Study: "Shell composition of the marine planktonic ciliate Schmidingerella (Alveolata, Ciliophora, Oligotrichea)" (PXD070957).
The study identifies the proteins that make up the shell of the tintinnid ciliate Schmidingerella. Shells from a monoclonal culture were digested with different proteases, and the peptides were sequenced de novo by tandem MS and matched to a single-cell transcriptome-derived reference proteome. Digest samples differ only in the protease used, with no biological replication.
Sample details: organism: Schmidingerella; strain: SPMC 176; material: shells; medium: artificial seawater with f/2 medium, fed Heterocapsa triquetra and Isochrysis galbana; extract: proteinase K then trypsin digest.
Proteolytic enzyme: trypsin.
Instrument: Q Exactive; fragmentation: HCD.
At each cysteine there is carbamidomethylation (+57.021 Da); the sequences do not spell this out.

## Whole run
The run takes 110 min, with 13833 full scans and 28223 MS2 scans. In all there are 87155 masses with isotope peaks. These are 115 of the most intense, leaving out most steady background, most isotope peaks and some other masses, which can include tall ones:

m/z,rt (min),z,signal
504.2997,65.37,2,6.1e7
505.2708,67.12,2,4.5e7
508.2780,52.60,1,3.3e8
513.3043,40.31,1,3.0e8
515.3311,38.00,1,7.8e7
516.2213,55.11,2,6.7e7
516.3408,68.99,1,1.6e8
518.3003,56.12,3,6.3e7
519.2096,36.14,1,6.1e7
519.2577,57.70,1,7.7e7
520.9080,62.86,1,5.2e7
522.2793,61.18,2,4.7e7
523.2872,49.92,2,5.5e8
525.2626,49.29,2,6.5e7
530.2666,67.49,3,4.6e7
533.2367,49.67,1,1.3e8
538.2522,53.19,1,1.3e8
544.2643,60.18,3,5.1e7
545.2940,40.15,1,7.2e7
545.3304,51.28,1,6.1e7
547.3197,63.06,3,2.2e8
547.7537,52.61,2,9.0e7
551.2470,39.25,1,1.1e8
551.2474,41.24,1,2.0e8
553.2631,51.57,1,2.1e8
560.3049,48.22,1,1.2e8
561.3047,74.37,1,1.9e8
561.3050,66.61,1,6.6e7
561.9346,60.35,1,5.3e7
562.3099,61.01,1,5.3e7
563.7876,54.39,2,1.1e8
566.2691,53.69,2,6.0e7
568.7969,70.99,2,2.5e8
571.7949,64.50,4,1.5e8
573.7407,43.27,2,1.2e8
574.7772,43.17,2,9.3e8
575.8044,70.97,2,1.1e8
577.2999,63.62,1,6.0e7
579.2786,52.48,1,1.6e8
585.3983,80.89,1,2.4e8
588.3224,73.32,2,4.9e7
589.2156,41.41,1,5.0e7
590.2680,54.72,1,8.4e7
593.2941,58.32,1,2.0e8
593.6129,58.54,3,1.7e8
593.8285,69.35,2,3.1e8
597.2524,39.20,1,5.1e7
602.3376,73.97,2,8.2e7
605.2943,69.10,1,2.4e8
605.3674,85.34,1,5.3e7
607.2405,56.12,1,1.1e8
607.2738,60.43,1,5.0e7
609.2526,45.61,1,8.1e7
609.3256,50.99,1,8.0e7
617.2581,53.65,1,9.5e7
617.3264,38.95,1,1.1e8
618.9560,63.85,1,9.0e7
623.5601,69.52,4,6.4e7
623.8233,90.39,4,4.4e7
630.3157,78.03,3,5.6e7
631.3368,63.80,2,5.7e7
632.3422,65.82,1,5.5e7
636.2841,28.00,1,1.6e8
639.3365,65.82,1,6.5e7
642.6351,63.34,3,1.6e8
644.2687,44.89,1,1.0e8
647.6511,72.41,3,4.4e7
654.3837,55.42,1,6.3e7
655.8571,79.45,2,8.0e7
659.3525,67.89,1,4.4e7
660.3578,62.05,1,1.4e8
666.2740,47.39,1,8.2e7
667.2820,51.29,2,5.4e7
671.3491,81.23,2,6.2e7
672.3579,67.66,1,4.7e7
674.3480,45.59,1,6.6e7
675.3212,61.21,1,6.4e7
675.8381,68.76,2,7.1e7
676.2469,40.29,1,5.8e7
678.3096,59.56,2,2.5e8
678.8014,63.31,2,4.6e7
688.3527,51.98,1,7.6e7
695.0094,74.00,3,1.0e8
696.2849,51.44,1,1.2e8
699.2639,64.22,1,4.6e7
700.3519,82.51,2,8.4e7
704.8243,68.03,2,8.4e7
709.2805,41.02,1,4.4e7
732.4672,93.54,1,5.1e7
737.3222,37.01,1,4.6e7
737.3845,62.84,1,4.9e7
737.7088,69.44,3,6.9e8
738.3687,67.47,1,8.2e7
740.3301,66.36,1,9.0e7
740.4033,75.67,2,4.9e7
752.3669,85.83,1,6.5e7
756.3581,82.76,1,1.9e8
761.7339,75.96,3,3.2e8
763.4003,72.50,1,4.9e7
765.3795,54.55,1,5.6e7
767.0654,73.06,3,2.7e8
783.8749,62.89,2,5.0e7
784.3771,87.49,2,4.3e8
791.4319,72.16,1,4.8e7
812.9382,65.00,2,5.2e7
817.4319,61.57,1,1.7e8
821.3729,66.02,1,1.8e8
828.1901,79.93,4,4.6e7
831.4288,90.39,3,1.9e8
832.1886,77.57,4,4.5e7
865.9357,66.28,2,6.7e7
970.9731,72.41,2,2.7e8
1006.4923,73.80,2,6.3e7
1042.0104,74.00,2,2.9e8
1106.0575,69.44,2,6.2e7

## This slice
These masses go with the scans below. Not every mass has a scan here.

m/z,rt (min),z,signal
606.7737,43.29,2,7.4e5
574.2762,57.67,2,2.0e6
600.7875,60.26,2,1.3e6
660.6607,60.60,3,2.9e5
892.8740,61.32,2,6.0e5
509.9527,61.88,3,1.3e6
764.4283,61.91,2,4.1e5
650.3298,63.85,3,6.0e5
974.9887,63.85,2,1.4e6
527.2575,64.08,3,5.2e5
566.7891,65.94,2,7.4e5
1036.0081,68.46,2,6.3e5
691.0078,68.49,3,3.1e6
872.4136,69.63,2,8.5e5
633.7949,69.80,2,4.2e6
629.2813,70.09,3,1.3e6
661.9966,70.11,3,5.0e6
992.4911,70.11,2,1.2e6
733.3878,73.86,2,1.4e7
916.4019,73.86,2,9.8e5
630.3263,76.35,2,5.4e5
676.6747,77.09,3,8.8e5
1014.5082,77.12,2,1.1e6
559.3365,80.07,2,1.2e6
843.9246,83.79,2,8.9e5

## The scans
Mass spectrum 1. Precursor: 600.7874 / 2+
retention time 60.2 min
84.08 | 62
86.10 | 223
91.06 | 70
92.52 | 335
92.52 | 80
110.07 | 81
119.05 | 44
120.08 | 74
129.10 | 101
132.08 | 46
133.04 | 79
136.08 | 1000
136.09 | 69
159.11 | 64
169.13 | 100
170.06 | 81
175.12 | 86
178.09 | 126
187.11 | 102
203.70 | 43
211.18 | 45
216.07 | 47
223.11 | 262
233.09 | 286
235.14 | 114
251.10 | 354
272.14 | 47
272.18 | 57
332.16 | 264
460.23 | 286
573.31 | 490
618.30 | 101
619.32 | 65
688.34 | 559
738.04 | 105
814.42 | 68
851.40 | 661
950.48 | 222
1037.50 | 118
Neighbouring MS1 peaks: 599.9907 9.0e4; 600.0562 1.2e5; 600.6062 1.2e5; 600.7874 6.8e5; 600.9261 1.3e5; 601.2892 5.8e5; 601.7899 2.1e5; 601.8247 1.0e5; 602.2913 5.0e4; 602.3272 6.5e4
Matched peaks: {"175.12": "y1", "460.23": "y4", "573.31": "y5", "688.34": "y6", "851.40": "y7", "950.48": "y8", "1037.50": "y9", "251.10": "b2", "272.14": "y2-NH3", "233.09": "b2-H2O", "332.16": "b3-H2O", "223.11": "a2", "159.11": "internal SV-CO", "187.11": "internal SV", "86.10": "Imm-L/I", "136.08": "Imm-Y"}
Best match: YSVYDLGNNR
Confidence in the match: 0.99

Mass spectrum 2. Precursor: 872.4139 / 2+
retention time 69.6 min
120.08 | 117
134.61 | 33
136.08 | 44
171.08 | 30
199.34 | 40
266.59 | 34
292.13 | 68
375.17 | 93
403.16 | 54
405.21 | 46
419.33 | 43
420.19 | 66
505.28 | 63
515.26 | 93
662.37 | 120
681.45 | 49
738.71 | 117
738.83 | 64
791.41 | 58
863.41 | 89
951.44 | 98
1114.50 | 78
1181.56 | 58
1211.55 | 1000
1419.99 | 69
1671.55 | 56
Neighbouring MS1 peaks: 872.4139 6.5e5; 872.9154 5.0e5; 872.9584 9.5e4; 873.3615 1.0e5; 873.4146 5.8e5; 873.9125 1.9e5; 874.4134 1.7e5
Matched peaks: {"662.37": "y5", "791.41": "y6", "951.44": "y7", "1114.50": "y8", "1211.55": "y9", "420.19": "b4", "403.16": "b4-NH3", "515.26": "b5-H2O", "863.41": "precursor-H2O++", "292.13": "internal YQ", "405.21": "internal SGFL", "120.08": "Imm-F", "136.08": "Imm-Y"}
Best match: QSGFLPYCEPVYQR
Confidence in the match: 0.90

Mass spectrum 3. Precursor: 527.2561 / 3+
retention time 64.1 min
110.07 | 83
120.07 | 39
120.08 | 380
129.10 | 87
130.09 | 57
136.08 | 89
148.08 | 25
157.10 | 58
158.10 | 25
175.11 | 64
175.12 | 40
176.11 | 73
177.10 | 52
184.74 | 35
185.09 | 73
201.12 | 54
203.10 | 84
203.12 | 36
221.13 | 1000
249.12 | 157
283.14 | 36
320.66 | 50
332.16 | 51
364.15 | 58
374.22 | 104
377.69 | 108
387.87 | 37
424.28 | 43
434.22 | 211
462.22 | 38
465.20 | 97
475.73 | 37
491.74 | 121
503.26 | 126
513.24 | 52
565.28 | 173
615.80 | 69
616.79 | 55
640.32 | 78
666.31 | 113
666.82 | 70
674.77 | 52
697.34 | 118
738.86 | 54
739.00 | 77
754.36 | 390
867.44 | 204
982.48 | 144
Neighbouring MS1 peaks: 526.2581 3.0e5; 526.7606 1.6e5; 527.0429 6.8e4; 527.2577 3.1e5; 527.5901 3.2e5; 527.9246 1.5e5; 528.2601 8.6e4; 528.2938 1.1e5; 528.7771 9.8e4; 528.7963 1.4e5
Matched peaks: {"175.12": "y1", "374.22": "y3", "503.26": "y4", "640.32": "y5", "320.66": "y5++", "697.34": "y6", "754.36": "y7", "377.69": "y7++", "867.44": "y8", "434.22": "y8++", "982.48": "y9", "491.74": "y9++", "565.28": "y10++", "615.80": "y11++", "249.12": "b2", "158.10": "y1-NH3", "332.16": "b3-H2O", "221.13": "a2", "175.11": "internal TT-CO", "185.09": "internal TT-H2O", "203.10": "internal TT", "364.15": "internal TFD", "465.20": "internal TTFD", "110.07": "Imm-H", "120.08": "Imm-F"}
Best match: TFTTFDLGGHEQAR
Confidence in the match: 0.99

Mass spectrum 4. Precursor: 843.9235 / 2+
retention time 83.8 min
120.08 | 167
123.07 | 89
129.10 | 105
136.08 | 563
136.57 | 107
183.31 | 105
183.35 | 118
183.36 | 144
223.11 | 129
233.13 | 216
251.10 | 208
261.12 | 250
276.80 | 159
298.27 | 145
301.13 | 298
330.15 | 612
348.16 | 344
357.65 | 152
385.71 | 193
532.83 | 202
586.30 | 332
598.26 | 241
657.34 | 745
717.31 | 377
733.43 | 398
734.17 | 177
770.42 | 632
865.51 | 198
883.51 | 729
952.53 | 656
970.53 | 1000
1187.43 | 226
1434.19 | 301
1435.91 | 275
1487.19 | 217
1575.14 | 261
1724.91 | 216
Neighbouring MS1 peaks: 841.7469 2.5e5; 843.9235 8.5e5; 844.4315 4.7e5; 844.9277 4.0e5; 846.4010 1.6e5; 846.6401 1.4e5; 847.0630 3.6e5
Matched peaks: {"717.31": "y6", "301.13": "b2", "586.30": "b5", "657.34": "b6", "770.42": "b7", "385.71": "b7++", "883.51": "b8", "970.53": "b9", "865.51": "b8-H2O", "952.53": "b9-H2O", "223.11": "internal YS-CO", "233.13": "internal PY-CO", "251.10": "internal YS", "261.12": "internal PY", "330.15": "internal SPY-H2O", "348.16": "internal SPY", "598.26": "internal PYSYS", "136.08": "Imm-Y"}
Best match: HYTIAALLSPYSYST
Confidence in the match: 0.90

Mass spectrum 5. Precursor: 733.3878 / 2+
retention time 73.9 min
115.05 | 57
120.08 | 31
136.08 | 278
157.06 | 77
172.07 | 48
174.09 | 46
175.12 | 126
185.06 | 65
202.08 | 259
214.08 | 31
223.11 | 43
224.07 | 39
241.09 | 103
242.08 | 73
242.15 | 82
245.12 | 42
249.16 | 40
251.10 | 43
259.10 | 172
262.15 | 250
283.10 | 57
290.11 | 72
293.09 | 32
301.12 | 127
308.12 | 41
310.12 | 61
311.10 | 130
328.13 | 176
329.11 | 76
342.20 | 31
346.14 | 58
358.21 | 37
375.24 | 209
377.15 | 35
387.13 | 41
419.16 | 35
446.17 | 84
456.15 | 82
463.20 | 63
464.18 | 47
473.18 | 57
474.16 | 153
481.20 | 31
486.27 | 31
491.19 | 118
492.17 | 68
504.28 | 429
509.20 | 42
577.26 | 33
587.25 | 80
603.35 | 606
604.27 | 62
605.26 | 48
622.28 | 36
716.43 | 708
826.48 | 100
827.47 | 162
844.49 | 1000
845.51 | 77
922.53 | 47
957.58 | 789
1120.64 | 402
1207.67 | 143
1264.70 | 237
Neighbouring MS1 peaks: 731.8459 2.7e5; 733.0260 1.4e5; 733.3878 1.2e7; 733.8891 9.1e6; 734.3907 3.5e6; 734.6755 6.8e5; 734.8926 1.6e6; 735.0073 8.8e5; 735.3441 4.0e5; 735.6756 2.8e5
Matched peaks: {"175.12": "y1", "262.15": "y2", "375.24": "y3", "504.28": "y4", "603.35": "y5", "716.43": "y6", "844.49": "y7", "957.58": "y8", "1120.64": "y9", "1207.67": "y10", "1264.70": "y11", "202.08": "b2", "259.10": "b3", "346.14": "b4", "509.20": "b5", "622.28": "b6", "245.12": "y2-NH3", "358.21": "y3-NH3", "486.27": "y4-H2O", "826.48": "y7-H2O", "827.47": "y7-NH3", "185.06": "b2-NH3", "241.09": "b3-H2O", "242.08": "b3-NH3", "328.13": "b4-H2O", "329.11": "b4-NH3", "491.19": "b5-H2O", "492.17": "b5-NH3", "604.27": "b6-H2O", "605.26": "b6-NH3", "174.09": "a2", "481.20": "a5", "172.07": "internal NG", "223.11": "internal SY-CO", "242.15": "internal LQ", "251.10": "internal SY", "290.11": "internal GSY-H2O", "308.12": "internal GSY", "342.20": "internal LVE", "136.08": "Imm-Y"}
Best match: SNGSYLQLVEISR
Confidence in the match: 0.99

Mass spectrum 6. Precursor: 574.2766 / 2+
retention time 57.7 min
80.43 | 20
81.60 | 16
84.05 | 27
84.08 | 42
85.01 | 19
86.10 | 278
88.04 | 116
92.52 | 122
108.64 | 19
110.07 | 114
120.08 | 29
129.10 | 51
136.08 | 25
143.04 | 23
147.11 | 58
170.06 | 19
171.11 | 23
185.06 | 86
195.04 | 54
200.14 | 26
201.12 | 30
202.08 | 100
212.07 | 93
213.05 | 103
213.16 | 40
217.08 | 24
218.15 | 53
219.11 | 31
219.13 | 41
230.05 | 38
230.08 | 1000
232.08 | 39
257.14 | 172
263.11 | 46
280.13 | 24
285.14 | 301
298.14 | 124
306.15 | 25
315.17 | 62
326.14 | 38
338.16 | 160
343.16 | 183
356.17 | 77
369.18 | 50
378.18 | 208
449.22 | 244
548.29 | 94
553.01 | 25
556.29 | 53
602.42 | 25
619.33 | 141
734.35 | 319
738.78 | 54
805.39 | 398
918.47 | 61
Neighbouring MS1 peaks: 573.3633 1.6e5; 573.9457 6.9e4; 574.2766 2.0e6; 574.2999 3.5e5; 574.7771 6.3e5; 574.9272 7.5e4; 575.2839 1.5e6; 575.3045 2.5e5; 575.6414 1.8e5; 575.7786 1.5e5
Matched peaks: {"147.11": "y1", "218.15": "y2", "378.18": "y3", "449.22": "y4", "548.29": "y5", "619.33": "y6", "734.35": "y7", "805.39": "y8", "918.47": "y9", "230.08": "b2", "343.16": "b3", "129.10": "y1-H2O", "200.14": "y2-H2O", "201.12": "y2-NH3", "212.07": "b2-H2O", "213.05": "b2-NH3", "326.14": "b3-NH3", "88.04": "a1", "202.08": "a2", "315.17": "a3", "171.11": "internal AV", "232.08": "internal AC", "84.08": "Imm-K-NH3", "86.10": "Imm-L/I"}
Best match: DNIADAVACAK
Confidence in the match: 0.99

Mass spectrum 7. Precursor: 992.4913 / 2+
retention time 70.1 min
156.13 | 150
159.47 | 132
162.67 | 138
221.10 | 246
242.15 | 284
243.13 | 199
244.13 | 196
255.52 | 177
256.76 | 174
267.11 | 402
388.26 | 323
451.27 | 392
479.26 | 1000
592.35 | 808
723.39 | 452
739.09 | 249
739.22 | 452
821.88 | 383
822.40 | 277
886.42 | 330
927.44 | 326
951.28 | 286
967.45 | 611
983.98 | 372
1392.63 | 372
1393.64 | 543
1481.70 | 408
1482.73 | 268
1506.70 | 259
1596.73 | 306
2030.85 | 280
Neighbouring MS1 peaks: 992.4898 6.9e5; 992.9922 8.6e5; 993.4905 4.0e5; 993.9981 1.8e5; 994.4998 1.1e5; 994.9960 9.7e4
Matched peaks: {"388.26": "y3", "1392.63": "y12", "821.88": "y14++", "886.42": "y15++", "479.26": "b4", "592.35": "b5", "723.39": "b6", "967.45": "b8", "1481.70": "b13", "1596.73": "b14", "242.15": "y2-H2O", "243.13": "y2-NH3", "1393.64": "b12-NH3", "451.27": "a4", "983.98": "precursor-NH3++", "244.13": "internal DK", "267.11": "internal EH"}
Best match: VIEHIMEDLDTNADKQL
Confidence in the match: 0.99

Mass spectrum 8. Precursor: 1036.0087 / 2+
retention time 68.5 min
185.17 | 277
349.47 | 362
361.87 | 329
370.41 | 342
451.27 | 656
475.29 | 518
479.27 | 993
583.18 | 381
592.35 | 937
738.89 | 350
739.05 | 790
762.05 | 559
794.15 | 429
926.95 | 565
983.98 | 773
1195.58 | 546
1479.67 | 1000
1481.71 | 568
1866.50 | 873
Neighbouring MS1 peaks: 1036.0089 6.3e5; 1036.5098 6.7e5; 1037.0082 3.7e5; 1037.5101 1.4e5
Compared with scan 7, this peptide measures about 87.03 Da heavier. Shared peaks include that scan's b4, b5 and b13. Moved by the same mass: that scan's y3 to 475.29 (y4 here), y12 to 1479.67 (y13 here).
Matched peaks: {"475.29": "y4", "1479.67": "y13", "479.27": "b4", "592.35": "b5", "1195.58": "b10", "1481.71": "b13", "926.95": "b16++", "185.17": "a2", "451.27": "a4"}
Best match: VIEHIMEDLDTNADKQLS
Confidence in the match: 0.90

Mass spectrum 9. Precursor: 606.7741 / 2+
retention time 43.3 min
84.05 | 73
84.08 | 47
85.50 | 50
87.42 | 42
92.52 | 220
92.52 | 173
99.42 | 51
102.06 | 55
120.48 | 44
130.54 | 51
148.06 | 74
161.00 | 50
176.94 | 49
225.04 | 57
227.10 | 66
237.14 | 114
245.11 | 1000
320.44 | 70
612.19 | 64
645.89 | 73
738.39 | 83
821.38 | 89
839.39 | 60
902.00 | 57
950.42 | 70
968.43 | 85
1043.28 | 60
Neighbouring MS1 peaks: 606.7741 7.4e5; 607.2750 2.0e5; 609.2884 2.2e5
Matched peaks: {"148.06": "y1", "245.11": "y2", "237.14": "b2", "839.39": "b8", "968.43": "b9", "227.10": "y2-H2O", "821.38": "b8-H2O", "950.42": "b9-H2O", "84.05": "Imm-E-H2O", "102.06": "Imm-E"}
Best match: VHVSEEGTEPE
Confidence in the match: 0.90

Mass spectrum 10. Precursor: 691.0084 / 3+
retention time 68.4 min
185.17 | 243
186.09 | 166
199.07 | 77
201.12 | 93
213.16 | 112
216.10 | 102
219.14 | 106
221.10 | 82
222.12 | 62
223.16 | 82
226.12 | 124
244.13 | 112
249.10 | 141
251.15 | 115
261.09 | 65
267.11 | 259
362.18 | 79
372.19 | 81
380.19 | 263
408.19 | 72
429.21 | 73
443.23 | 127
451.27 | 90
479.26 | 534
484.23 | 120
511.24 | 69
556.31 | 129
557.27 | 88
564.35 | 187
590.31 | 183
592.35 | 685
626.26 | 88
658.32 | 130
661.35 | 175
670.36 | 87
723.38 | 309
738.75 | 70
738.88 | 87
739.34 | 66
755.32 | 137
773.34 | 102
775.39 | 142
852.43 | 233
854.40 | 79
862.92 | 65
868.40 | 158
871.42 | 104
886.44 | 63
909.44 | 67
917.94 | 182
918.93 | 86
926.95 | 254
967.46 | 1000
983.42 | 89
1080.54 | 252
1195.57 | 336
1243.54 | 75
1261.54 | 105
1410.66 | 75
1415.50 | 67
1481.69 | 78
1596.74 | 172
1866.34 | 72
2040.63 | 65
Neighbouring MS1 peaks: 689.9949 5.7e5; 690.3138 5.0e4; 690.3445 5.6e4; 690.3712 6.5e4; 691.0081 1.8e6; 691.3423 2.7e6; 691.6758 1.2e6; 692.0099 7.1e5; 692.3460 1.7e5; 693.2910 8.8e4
Same neutral mass as scan 8, in a different charge state and at about the same time. The peaks in common include that scan's b4, b5, b10, b13 and b16++.
Matched peaks: {"219.14": "y2", "590.31": "y5", "661.35": "y6", "775.39": "y7", "213.16": "b2", "479.26": "b4", "592.35": "b5", "723.38": "b6", "852.43": "b7", "967.46": "b8", "484.23": "b8++", "1080.54": "b9", "1195.57": "b10", "1410.66": "b12", "1481.69": "b13", "1596.74": "b14", "862.92": "b15++", "926.95": "b16++", "201.12": "y2-H2O", "854.40": "b15-NH3++", "917.94": "b16-H2O++", "185.17": "a2", "451.27": "a4", "564.35": "a5", "186.09": "internal NA", "216.10": "internal TN", "223.16": "internal HI-CO", "244.13": "internal DK", "249.10": "internal EH-H2O", "251.15": "internal HI", "261.09": "internal ME", "267.11": "internal EH", "362.18": "internal IEH-H2O", "372.19": "internal DKQ", "380.19": "internal IEH", "429.21": "internal NADK", "443.23": "internal ADKQ", "511.24": "internal EHIM"}
Best match: VIEHIMEDLDTNADKQLS
Confidence in the match: 0.99

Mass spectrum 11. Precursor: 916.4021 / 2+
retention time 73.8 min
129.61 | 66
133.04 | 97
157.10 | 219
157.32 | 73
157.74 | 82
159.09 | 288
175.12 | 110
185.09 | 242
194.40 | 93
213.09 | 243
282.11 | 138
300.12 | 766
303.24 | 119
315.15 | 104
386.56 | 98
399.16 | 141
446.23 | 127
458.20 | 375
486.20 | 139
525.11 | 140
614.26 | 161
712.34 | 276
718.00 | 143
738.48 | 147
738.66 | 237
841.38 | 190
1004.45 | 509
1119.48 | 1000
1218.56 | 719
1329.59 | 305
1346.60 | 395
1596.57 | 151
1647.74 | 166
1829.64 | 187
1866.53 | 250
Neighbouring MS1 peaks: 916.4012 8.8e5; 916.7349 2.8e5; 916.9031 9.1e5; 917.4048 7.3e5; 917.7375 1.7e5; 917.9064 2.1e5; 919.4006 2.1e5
Matched peaks: {"175.12": "y1", "712.34": "y5", "841.38": "y6", "1004.45": "y7", "1119.48": "y8", "1218.56": "y9", "1346.60": "y10", "185.09": "b2", "300.12": "b3", "486.20": "b4", "614.26": "b5", "1329.59": "y10-NH3", "282.11": "b3-H2O", "157.10": "a2", "458.20": "a4", "213.09": "internal PD", "315.15": "internal WQ", "399.16": "internal PDW", "159.09": "Imm-W"}
Best match: SPDWQVDYESYTWR
Confidence in the match: 0.99

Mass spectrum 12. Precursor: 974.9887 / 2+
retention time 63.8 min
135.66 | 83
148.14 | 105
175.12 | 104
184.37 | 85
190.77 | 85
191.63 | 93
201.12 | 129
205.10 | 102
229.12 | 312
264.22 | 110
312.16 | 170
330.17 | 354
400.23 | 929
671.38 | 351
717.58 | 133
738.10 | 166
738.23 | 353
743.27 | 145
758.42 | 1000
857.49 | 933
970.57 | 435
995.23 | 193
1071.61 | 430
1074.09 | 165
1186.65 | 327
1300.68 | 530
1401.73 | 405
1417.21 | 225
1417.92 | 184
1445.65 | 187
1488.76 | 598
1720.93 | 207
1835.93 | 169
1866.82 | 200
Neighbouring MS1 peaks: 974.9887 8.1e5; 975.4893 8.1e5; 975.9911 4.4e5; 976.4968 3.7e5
Matched peaks: {"175.12": "y1", "400.23": "y3", "671.38": "y6", "758.42": "y7", "857.49": "y8", "970.57": "y9", "1071.61": "y10", "1186.65": "y11", "1300.68": "y12", "1401.73": "y13", "1488.76": "y14", "229.12": "b2", "330.17": "b3", "312.16": "b3-H2O", "201.12": "a2"}
Best match: VETMSTNDTIVSGTLPQR
Confidence in the match: 0.99

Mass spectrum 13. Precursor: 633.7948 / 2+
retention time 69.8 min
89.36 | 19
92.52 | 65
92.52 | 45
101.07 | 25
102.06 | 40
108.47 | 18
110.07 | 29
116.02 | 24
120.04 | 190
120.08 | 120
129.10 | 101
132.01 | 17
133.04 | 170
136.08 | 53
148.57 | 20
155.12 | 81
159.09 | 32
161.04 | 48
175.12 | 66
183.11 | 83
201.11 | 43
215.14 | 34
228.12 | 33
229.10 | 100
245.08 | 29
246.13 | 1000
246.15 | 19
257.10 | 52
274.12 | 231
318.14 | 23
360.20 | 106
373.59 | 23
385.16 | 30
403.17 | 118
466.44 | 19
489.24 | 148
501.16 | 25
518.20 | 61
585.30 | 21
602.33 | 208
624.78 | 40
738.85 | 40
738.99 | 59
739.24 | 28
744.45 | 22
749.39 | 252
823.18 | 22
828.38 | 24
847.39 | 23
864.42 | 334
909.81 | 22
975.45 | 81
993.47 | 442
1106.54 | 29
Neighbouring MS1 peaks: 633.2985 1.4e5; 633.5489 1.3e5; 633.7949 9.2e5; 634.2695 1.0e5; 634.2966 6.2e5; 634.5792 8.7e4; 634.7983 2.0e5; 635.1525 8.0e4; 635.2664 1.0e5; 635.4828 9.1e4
Matched peaks: {"175.12": "y1", "246.15": "y2", "360.20": "y3", "489.24": "y4", "602.33": "y5", "749.39": "y6", "864.42": "y7", "993.47": "y8", "1106.54": "y9", "274.12": "b2", "403.17": "b3", "518.20": "b4", "585.30": "y5-NH3", "847.39": "y7-NH3", "975.45": "y8-H2O", "385.16": "b3-H2O", "133.04": "a1", "246.13": "a2", "624.78": "precursor-H2O++", "245.08": "internal ED", "102.06": "Imm-E", "120.08": "Imm-F"}
Best match: CLEDFIENAR
Confidence in the match: 0.99

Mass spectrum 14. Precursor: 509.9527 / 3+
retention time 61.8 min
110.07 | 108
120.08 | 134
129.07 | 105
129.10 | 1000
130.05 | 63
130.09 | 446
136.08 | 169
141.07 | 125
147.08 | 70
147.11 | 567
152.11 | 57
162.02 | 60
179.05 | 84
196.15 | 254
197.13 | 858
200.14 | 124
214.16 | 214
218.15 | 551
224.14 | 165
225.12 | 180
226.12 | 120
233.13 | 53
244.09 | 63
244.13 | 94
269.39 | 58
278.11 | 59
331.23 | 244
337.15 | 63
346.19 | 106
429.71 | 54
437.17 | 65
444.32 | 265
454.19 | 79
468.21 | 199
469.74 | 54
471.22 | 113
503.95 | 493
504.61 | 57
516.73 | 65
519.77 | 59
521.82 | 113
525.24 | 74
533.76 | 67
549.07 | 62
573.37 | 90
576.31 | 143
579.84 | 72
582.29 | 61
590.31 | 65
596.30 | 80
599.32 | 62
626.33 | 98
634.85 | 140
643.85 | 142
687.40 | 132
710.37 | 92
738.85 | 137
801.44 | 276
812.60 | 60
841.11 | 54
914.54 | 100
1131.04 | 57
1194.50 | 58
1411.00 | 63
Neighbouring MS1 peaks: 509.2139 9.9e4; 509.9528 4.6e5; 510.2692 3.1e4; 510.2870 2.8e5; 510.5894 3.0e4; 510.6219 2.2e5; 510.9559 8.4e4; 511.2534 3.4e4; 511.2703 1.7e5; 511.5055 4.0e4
Matched peaks: {"147.11": "y1", "218.15": "y2", "331.23": "y3", "444.32": "y4", "573.37": "y5", "687.40": "y6", "801.44": "y7", "914.54": "y8", "521.82": "y9++", "643.85": "y11++", "599.32": "b10++", "129.10": "y1-H2O", "130.09": "y1-NH3", "200.14": "y2-H2O", "634.85": "y11-H2O++", "224.14": "b2-H2O", "225.12": "b2-NH3", "468.21": "b4-H2O", "596.30": "b5-H2O", "710.37": "b6-NH3", "469.74": "b8-NH3++", "533.76": "b9-H2O++", "590.31": "b10-H2O++", "214.16": "a2", "503.95": "precursor-H2O+++", "244.09": "internal NE", "244.13": "internal DK", "471.22": "internal LNNE"}
Best match: QLEDKLNNELLAK
Confidence in the match: 0.99

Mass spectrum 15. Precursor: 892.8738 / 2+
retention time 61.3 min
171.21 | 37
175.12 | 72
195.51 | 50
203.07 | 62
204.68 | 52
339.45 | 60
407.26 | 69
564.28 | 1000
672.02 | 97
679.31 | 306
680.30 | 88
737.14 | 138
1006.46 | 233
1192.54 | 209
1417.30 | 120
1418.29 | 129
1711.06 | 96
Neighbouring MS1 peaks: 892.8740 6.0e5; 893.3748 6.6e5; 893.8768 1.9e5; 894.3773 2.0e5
Matched peaks: {"175.12": "y1", "564.28": "y4", "679.31": "y5", "1006.46": "y8", "1192.54": "y9", "203.07": "b2"}
Best match: SDSSSEWNNVDPYER
Confidence in the match: 0.90

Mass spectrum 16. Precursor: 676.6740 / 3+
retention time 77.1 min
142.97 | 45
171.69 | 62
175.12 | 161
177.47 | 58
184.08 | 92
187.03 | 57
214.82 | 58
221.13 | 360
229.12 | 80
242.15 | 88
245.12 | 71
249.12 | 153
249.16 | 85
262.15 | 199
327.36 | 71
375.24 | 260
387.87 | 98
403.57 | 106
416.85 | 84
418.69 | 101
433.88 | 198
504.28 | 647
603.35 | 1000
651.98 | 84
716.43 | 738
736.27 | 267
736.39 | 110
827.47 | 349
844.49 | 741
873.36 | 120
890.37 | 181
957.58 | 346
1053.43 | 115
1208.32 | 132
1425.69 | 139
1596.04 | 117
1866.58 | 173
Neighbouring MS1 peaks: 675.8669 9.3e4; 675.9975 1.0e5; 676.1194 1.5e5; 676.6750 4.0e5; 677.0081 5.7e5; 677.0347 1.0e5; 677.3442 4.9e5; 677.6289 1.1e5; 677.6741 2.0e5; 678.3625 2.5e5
Compared with scan 5, the neutral mass is about 562.24 Da heavier. Shared peaks include that scan's y1, y2, y3, y4, y5, y6, y7 and y8.
Matched peaks: {"175.12": "y1", "262.15": "y2", "375.24": "y3", "504.28": "y4", "603.35": "y5", "716.43": "y6", "844.49": "y7", "957.58": "y8", "249.12": "b2", "245.12": "y2-NH3", "827.47": "y7-NH3", "890.37": "b9-H2O", "1053.43": "b10-H2O", "221.13": "a2", "229.12": "internal VE", "242.15": "internal LQ"}
Best match: TFNAESNGSYLQLVEISR
Confidence in the match: 0.99

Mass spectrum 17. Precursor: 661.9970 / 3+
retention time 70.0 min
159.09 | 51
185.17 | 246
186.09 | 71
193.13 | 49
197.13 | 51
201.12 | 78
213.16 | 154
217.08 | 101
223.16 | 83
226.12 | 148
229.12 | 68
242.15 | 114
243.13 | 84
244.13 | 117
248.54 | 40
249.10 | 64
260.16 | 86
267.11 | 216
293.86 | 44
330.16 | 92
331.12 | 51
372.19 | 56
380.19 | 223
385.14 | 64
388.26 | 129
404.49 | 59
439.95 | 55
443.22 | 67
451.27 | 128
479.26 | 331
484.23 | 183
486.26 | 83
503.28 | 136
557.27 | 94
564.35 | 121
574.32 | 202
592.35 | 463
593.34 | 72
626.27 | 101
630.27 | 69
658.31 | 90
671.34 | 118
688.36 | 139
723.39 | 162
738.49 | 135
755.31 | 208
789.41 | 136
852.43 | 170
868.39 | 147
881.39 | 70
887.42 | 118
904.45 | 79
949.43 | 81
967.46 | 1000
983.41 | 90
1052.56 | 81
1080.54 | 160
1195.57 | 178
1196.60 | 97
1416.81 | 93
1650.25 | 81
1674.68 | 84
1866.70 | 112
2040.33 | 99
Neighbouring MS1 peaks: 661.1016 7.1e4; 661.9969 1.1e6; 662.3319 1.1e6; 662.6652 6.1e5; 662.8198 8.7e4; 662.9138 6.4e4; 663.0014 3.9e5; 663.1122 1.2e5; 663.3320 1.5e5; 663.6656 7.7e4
The same neutral mass as scan 7, in a different charge state and at about the same time. Shared peaks include that scan's b4, b5, b6, b8 and y3.
Matched peaks: {"260.16": "y2", "388.26": "y3", "503.28": "y4", "574.32": "y5", "688.36": "y6", "789.41": "y7", "904.45": "y8", "213.16": "b2", "479.26": "b4", "592.35": "b5", "723.39": "b6", "852.43": "b7", "967.46": "b8", "484.23": "b8++", "1080.54": "b9", "1195.57": "b10", "242.15": "y2-H2O", "243.13": "y2-NH3", "486.26": "y4-NH3", "671.34": "y6-NH3", "887.42": "y8-NH3", "185.17": "a2", "564.35": "a5", "186.09": "internal NA", "201.12": "internal DL-CO", "217.08": "internal DT", "229.12": "internal DL", "244.13": "internal DK", "249.10": "internal EH-H2O", "267.11": "internal EH", "331.12": "internal DTN", "372.19": "internal DKQ", "380.19": "internal IEH", "443.22": "internal ADKQ"}
Best match: VIEHIMEDLDTNADKQL
Confidence in the match: 0.99

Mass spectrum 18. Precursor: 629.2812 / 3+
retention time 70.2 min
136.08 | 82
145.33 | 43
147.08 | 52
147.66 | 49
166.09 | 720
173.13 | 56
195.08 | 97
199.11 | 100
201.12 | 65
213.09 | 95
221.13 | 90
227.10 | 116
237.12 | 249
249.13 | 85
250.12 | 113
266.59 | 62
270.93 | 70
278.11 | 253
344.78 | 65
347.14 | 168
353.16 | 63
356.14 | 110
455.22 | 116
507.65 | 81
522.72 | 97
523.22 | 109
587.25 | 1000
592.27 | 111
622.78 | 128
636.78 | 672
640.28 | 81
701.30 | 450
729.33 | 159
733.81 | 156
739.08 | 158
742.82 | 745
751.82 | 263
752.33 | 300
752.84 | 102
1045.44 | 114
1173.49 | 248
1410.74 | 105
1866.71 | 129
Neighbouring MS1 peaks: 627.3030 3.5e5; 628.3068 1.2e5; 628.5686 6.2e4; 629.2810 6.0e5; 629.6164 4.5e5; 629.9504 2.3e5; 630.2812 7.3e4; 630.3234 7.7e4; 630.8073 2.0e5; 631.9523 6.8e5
Matched peaks: -
Best match: no confident match

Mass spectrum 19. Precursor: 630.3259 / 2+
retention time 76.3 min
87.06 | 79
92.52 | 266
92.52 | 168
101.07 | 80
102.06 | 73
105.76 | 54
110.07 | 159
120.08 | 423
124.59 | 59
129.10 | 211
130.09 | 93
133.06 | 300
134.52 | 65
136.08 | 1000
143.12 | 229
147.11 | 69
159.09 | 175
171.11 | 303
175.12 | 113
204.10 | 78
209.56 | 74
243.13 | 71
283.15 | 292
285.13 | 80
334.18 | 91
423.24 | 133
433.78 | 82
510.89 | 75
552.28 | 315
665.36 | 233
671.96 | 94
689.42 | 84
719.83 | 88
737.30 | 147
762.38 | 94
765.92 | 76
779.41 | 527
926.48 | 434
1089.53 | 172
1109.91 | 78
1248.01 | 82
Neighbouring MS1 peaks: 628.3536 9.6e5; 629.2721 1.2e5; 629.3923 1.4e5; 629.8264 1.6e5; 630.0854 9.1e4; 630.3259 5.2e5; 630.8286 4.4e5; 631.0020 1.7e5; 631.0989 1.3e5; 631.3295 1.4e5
Matched peaks: {"175.12": "y1", "423.24": "y3", "552.28": "y4", "665.36": "y5", "779.41": "y6", "926.48": "y7", "1089.53": "y8", "171.11": "b2", "334.18": "b3", "762.38": "y6-NH3", "143.12": "a2", "243.13": "internal IE", "87.06": "Imm-N", "102.06": "Imm-E", "120.08": "Imm-F", "136.08": "Imm-Y"}
Best match: VAYFNIEFTR
Confidence in the match: 0.99

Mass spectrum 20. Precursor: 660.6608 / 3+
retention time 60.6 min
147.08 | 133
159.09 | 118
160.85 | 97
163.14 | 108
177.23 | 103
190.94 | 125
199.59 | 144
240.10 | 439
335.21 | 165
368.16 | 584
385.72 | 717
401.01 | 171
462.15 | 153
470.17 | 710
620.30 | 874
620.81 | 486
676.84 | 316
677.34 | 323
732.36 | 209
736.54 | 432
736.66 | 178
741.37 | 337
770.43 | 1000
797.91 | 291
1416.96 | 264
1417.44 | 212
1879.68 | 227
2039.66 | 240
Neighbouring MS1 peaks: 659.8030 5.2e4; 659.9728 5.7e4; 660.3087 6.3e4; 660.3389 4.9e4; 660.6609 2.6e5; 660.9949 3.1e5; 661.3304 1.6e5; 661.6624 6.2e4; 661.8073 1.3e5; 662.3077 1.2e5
Matched peaks: {"770.43": "y7", "385.72": "y7++", "620.30": "y11++", "676.84": "y12++", "797.91": "y14++", "741.37": "b6", "732.36": "y13-H2O++", "240.10": "b2-H2O", "368.16": "b3-H2O", "470.17": "internal PCPD", "677.34": "y12++ iso1"}
Best match: EQQLELPCPDPSTPGRR
Confidence in the match: 0.90

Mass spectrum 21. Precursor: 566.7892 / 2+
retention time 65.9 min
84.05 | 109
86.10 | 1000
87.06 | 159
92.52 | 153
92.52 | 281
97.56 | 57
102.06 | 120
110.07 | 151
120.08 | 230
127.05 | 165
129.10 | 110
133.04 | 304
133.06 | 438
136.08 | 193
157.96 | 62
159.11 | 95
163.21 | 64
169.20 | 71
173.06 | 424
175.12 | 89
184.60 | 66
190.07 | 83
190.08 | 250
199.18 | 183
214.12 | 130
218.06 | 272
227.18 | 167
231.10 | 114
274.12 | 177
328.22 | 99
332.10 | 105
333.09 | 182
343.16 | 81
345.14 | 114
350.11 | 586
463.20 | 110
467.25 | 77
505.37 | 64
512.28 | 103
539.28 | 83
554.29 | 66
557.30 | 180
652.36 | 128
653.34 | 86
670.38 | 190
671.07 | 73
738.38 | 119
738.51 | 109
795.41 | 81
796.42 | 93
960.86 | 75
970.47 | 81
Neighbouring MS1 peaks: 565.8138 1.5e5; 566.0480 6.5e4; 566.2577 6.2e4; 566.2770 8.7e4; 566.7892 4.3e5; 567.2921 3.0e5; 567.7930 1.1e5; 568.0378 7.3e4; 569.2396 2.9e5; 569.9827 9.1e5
Matched peaks: {"133.06": "y1", "190.08": "y2", "350.11": "y3", "463.20": "y4", "227.18": "b2", "670.38": "b6", "173.06": "y2-NH3", "332.10": "y3-H2O", "333.09": "y3-NH3", "554.29": "b5-NH3", "199.18": "a2", "190.07": "internal CG-CO", "214.12": "internal NV", "218.06": "internal CG", "231.10": "internal TE", "274.12": "internal IC", "345.14": "internal TEN", "84.05": "Imm-E-H2O", "86.10": "Imm-L/I", "87.06": "Imm-N", "102.06": "Imm-E", "133.04": "Imm-C(cam)"}
Best match: ILTENVICGN
Confidence in the match: 0.99

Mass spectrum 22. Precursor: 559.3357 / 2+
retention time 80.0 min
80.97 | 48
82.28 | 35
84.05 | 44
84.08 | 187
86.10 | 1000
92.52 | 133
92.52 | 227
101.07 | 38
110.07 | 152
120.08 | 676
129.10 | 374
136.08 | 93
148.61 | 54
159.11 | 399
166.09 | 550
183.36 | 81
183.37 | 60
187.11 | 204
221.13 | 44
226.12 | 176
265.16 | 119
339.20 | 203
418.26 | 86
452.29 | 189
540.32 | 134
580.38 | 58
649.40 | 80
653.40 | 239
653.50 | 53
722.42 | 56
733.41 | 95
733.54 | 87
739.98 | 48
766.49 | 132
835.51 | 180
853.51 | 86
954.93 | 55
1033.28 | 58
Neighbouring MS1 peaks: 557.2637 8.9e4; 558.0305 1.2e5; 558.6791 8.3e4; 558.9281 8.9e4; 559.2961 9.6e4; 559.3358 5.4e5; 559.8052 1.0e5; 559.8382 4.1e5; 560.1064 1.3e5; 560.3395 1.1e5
Matched peaks: {"166.09": "y1", "265.16": "y2", "187.11": "b2", "540.32": "b5", "653.40": "b6", "766.49": "b7", "853.51": "b8", "835.51": "b8-H2O", "418.26": "b8-H2O++", "159.11": "a2", "226.12": "internal PQ", "339.20": "internal PQI", "452.29": "internal PQIL", "84.05": "Imm-Q-NH3", "84.08": "Imm-K-NH3", "86.10": "Imm-L/I", "101.07": "Imm-Q", "120.08": "Imm-F"}
Best match: SVKPQILSVF
Confidence in the match: 0.99

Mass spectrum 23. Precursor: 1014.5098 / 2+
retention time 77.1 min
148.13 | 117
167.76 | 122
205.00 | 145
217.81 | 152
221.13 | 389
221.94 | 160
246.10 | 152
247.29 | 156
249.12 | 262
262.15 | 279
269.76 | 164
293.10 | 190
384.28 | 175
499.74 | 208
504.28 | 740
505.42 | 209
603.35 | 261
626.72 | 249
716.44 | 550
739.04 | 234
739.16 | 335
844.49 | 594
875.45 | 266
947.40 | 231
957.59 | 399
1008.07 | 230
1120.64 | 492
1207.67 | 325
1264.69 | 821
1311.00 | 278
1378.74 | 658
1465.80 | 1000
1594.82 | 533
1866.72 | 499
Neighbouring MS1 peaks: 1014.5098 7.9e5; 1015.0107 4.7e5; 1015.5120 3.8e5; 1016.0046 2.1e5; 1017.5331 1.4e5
The same neutral mass as scan 16, in a different charge state and at about the same time. The peaks in common include scan 16's b2, y2, y4, y5, y6, y7 and y8.
Matched peaks: {"262.15": "y2", "504.28": "y4", "603.35": "y5", "716.44": "y6", "844.49": "y7", "957.59": "y8", "1120.64": "y9", "1207.67": "y10", "1264.69": "y11", "1378.74": "y12", "1594.82": "y14", "249.12": "b2", "221.13": "a2"}
Best match: TFNAESNGSYLQLVEISR
Confidence in the match: 0.99

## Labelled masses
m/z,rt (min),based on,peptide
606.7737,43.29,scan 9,VHVSEEGTEPE
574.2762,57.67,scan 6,DNIADAVACAK
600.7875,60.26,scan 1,YSVYDLGNNR
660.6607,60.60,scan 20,EQQLELPCPDPSTPGRR
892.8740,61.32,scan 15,SDSSSEWNNVDPYER
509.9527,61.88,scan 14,QLEDKLNNELLAK
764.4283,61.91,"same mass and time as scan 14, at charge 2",QLEDKLNNELLAK
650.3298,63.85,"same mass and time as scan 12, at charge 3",VETMSTNDTIVSGTLPQR
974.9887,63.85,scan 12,VETMSTNDTIVSGTLPQR
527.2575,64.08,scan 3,TFTTFDLGGHEQAR
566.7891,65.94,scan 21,ILTENVICGN
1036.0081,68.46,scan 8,VIEHIMEDLDTNADKQLS
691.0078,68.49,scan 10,VIEHIMEDLDTNADKQLS
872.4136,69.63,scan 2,QSGFLPYCEPVYQR
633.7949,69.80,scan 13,CLEDFIENAR
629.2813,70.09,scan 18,unknown
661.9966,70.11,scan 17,VIEHIMEDLDTNADKQL
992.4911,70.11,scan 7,VIEHIMEDLDTNADKQL
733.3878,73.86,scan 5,SNGSYLQLVEISR
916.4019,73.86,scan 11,SPDWQVDYESYTWR
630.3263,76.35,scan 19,VAYFNIEFTR
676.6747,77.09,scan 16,TFNAESNGSYLQLVEISR
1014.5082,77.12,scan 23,TFNAESNGSYLQLVEISR
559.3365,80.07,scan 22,SVKPQILSVF
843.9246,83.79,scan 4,HYTIAALLSPYSYST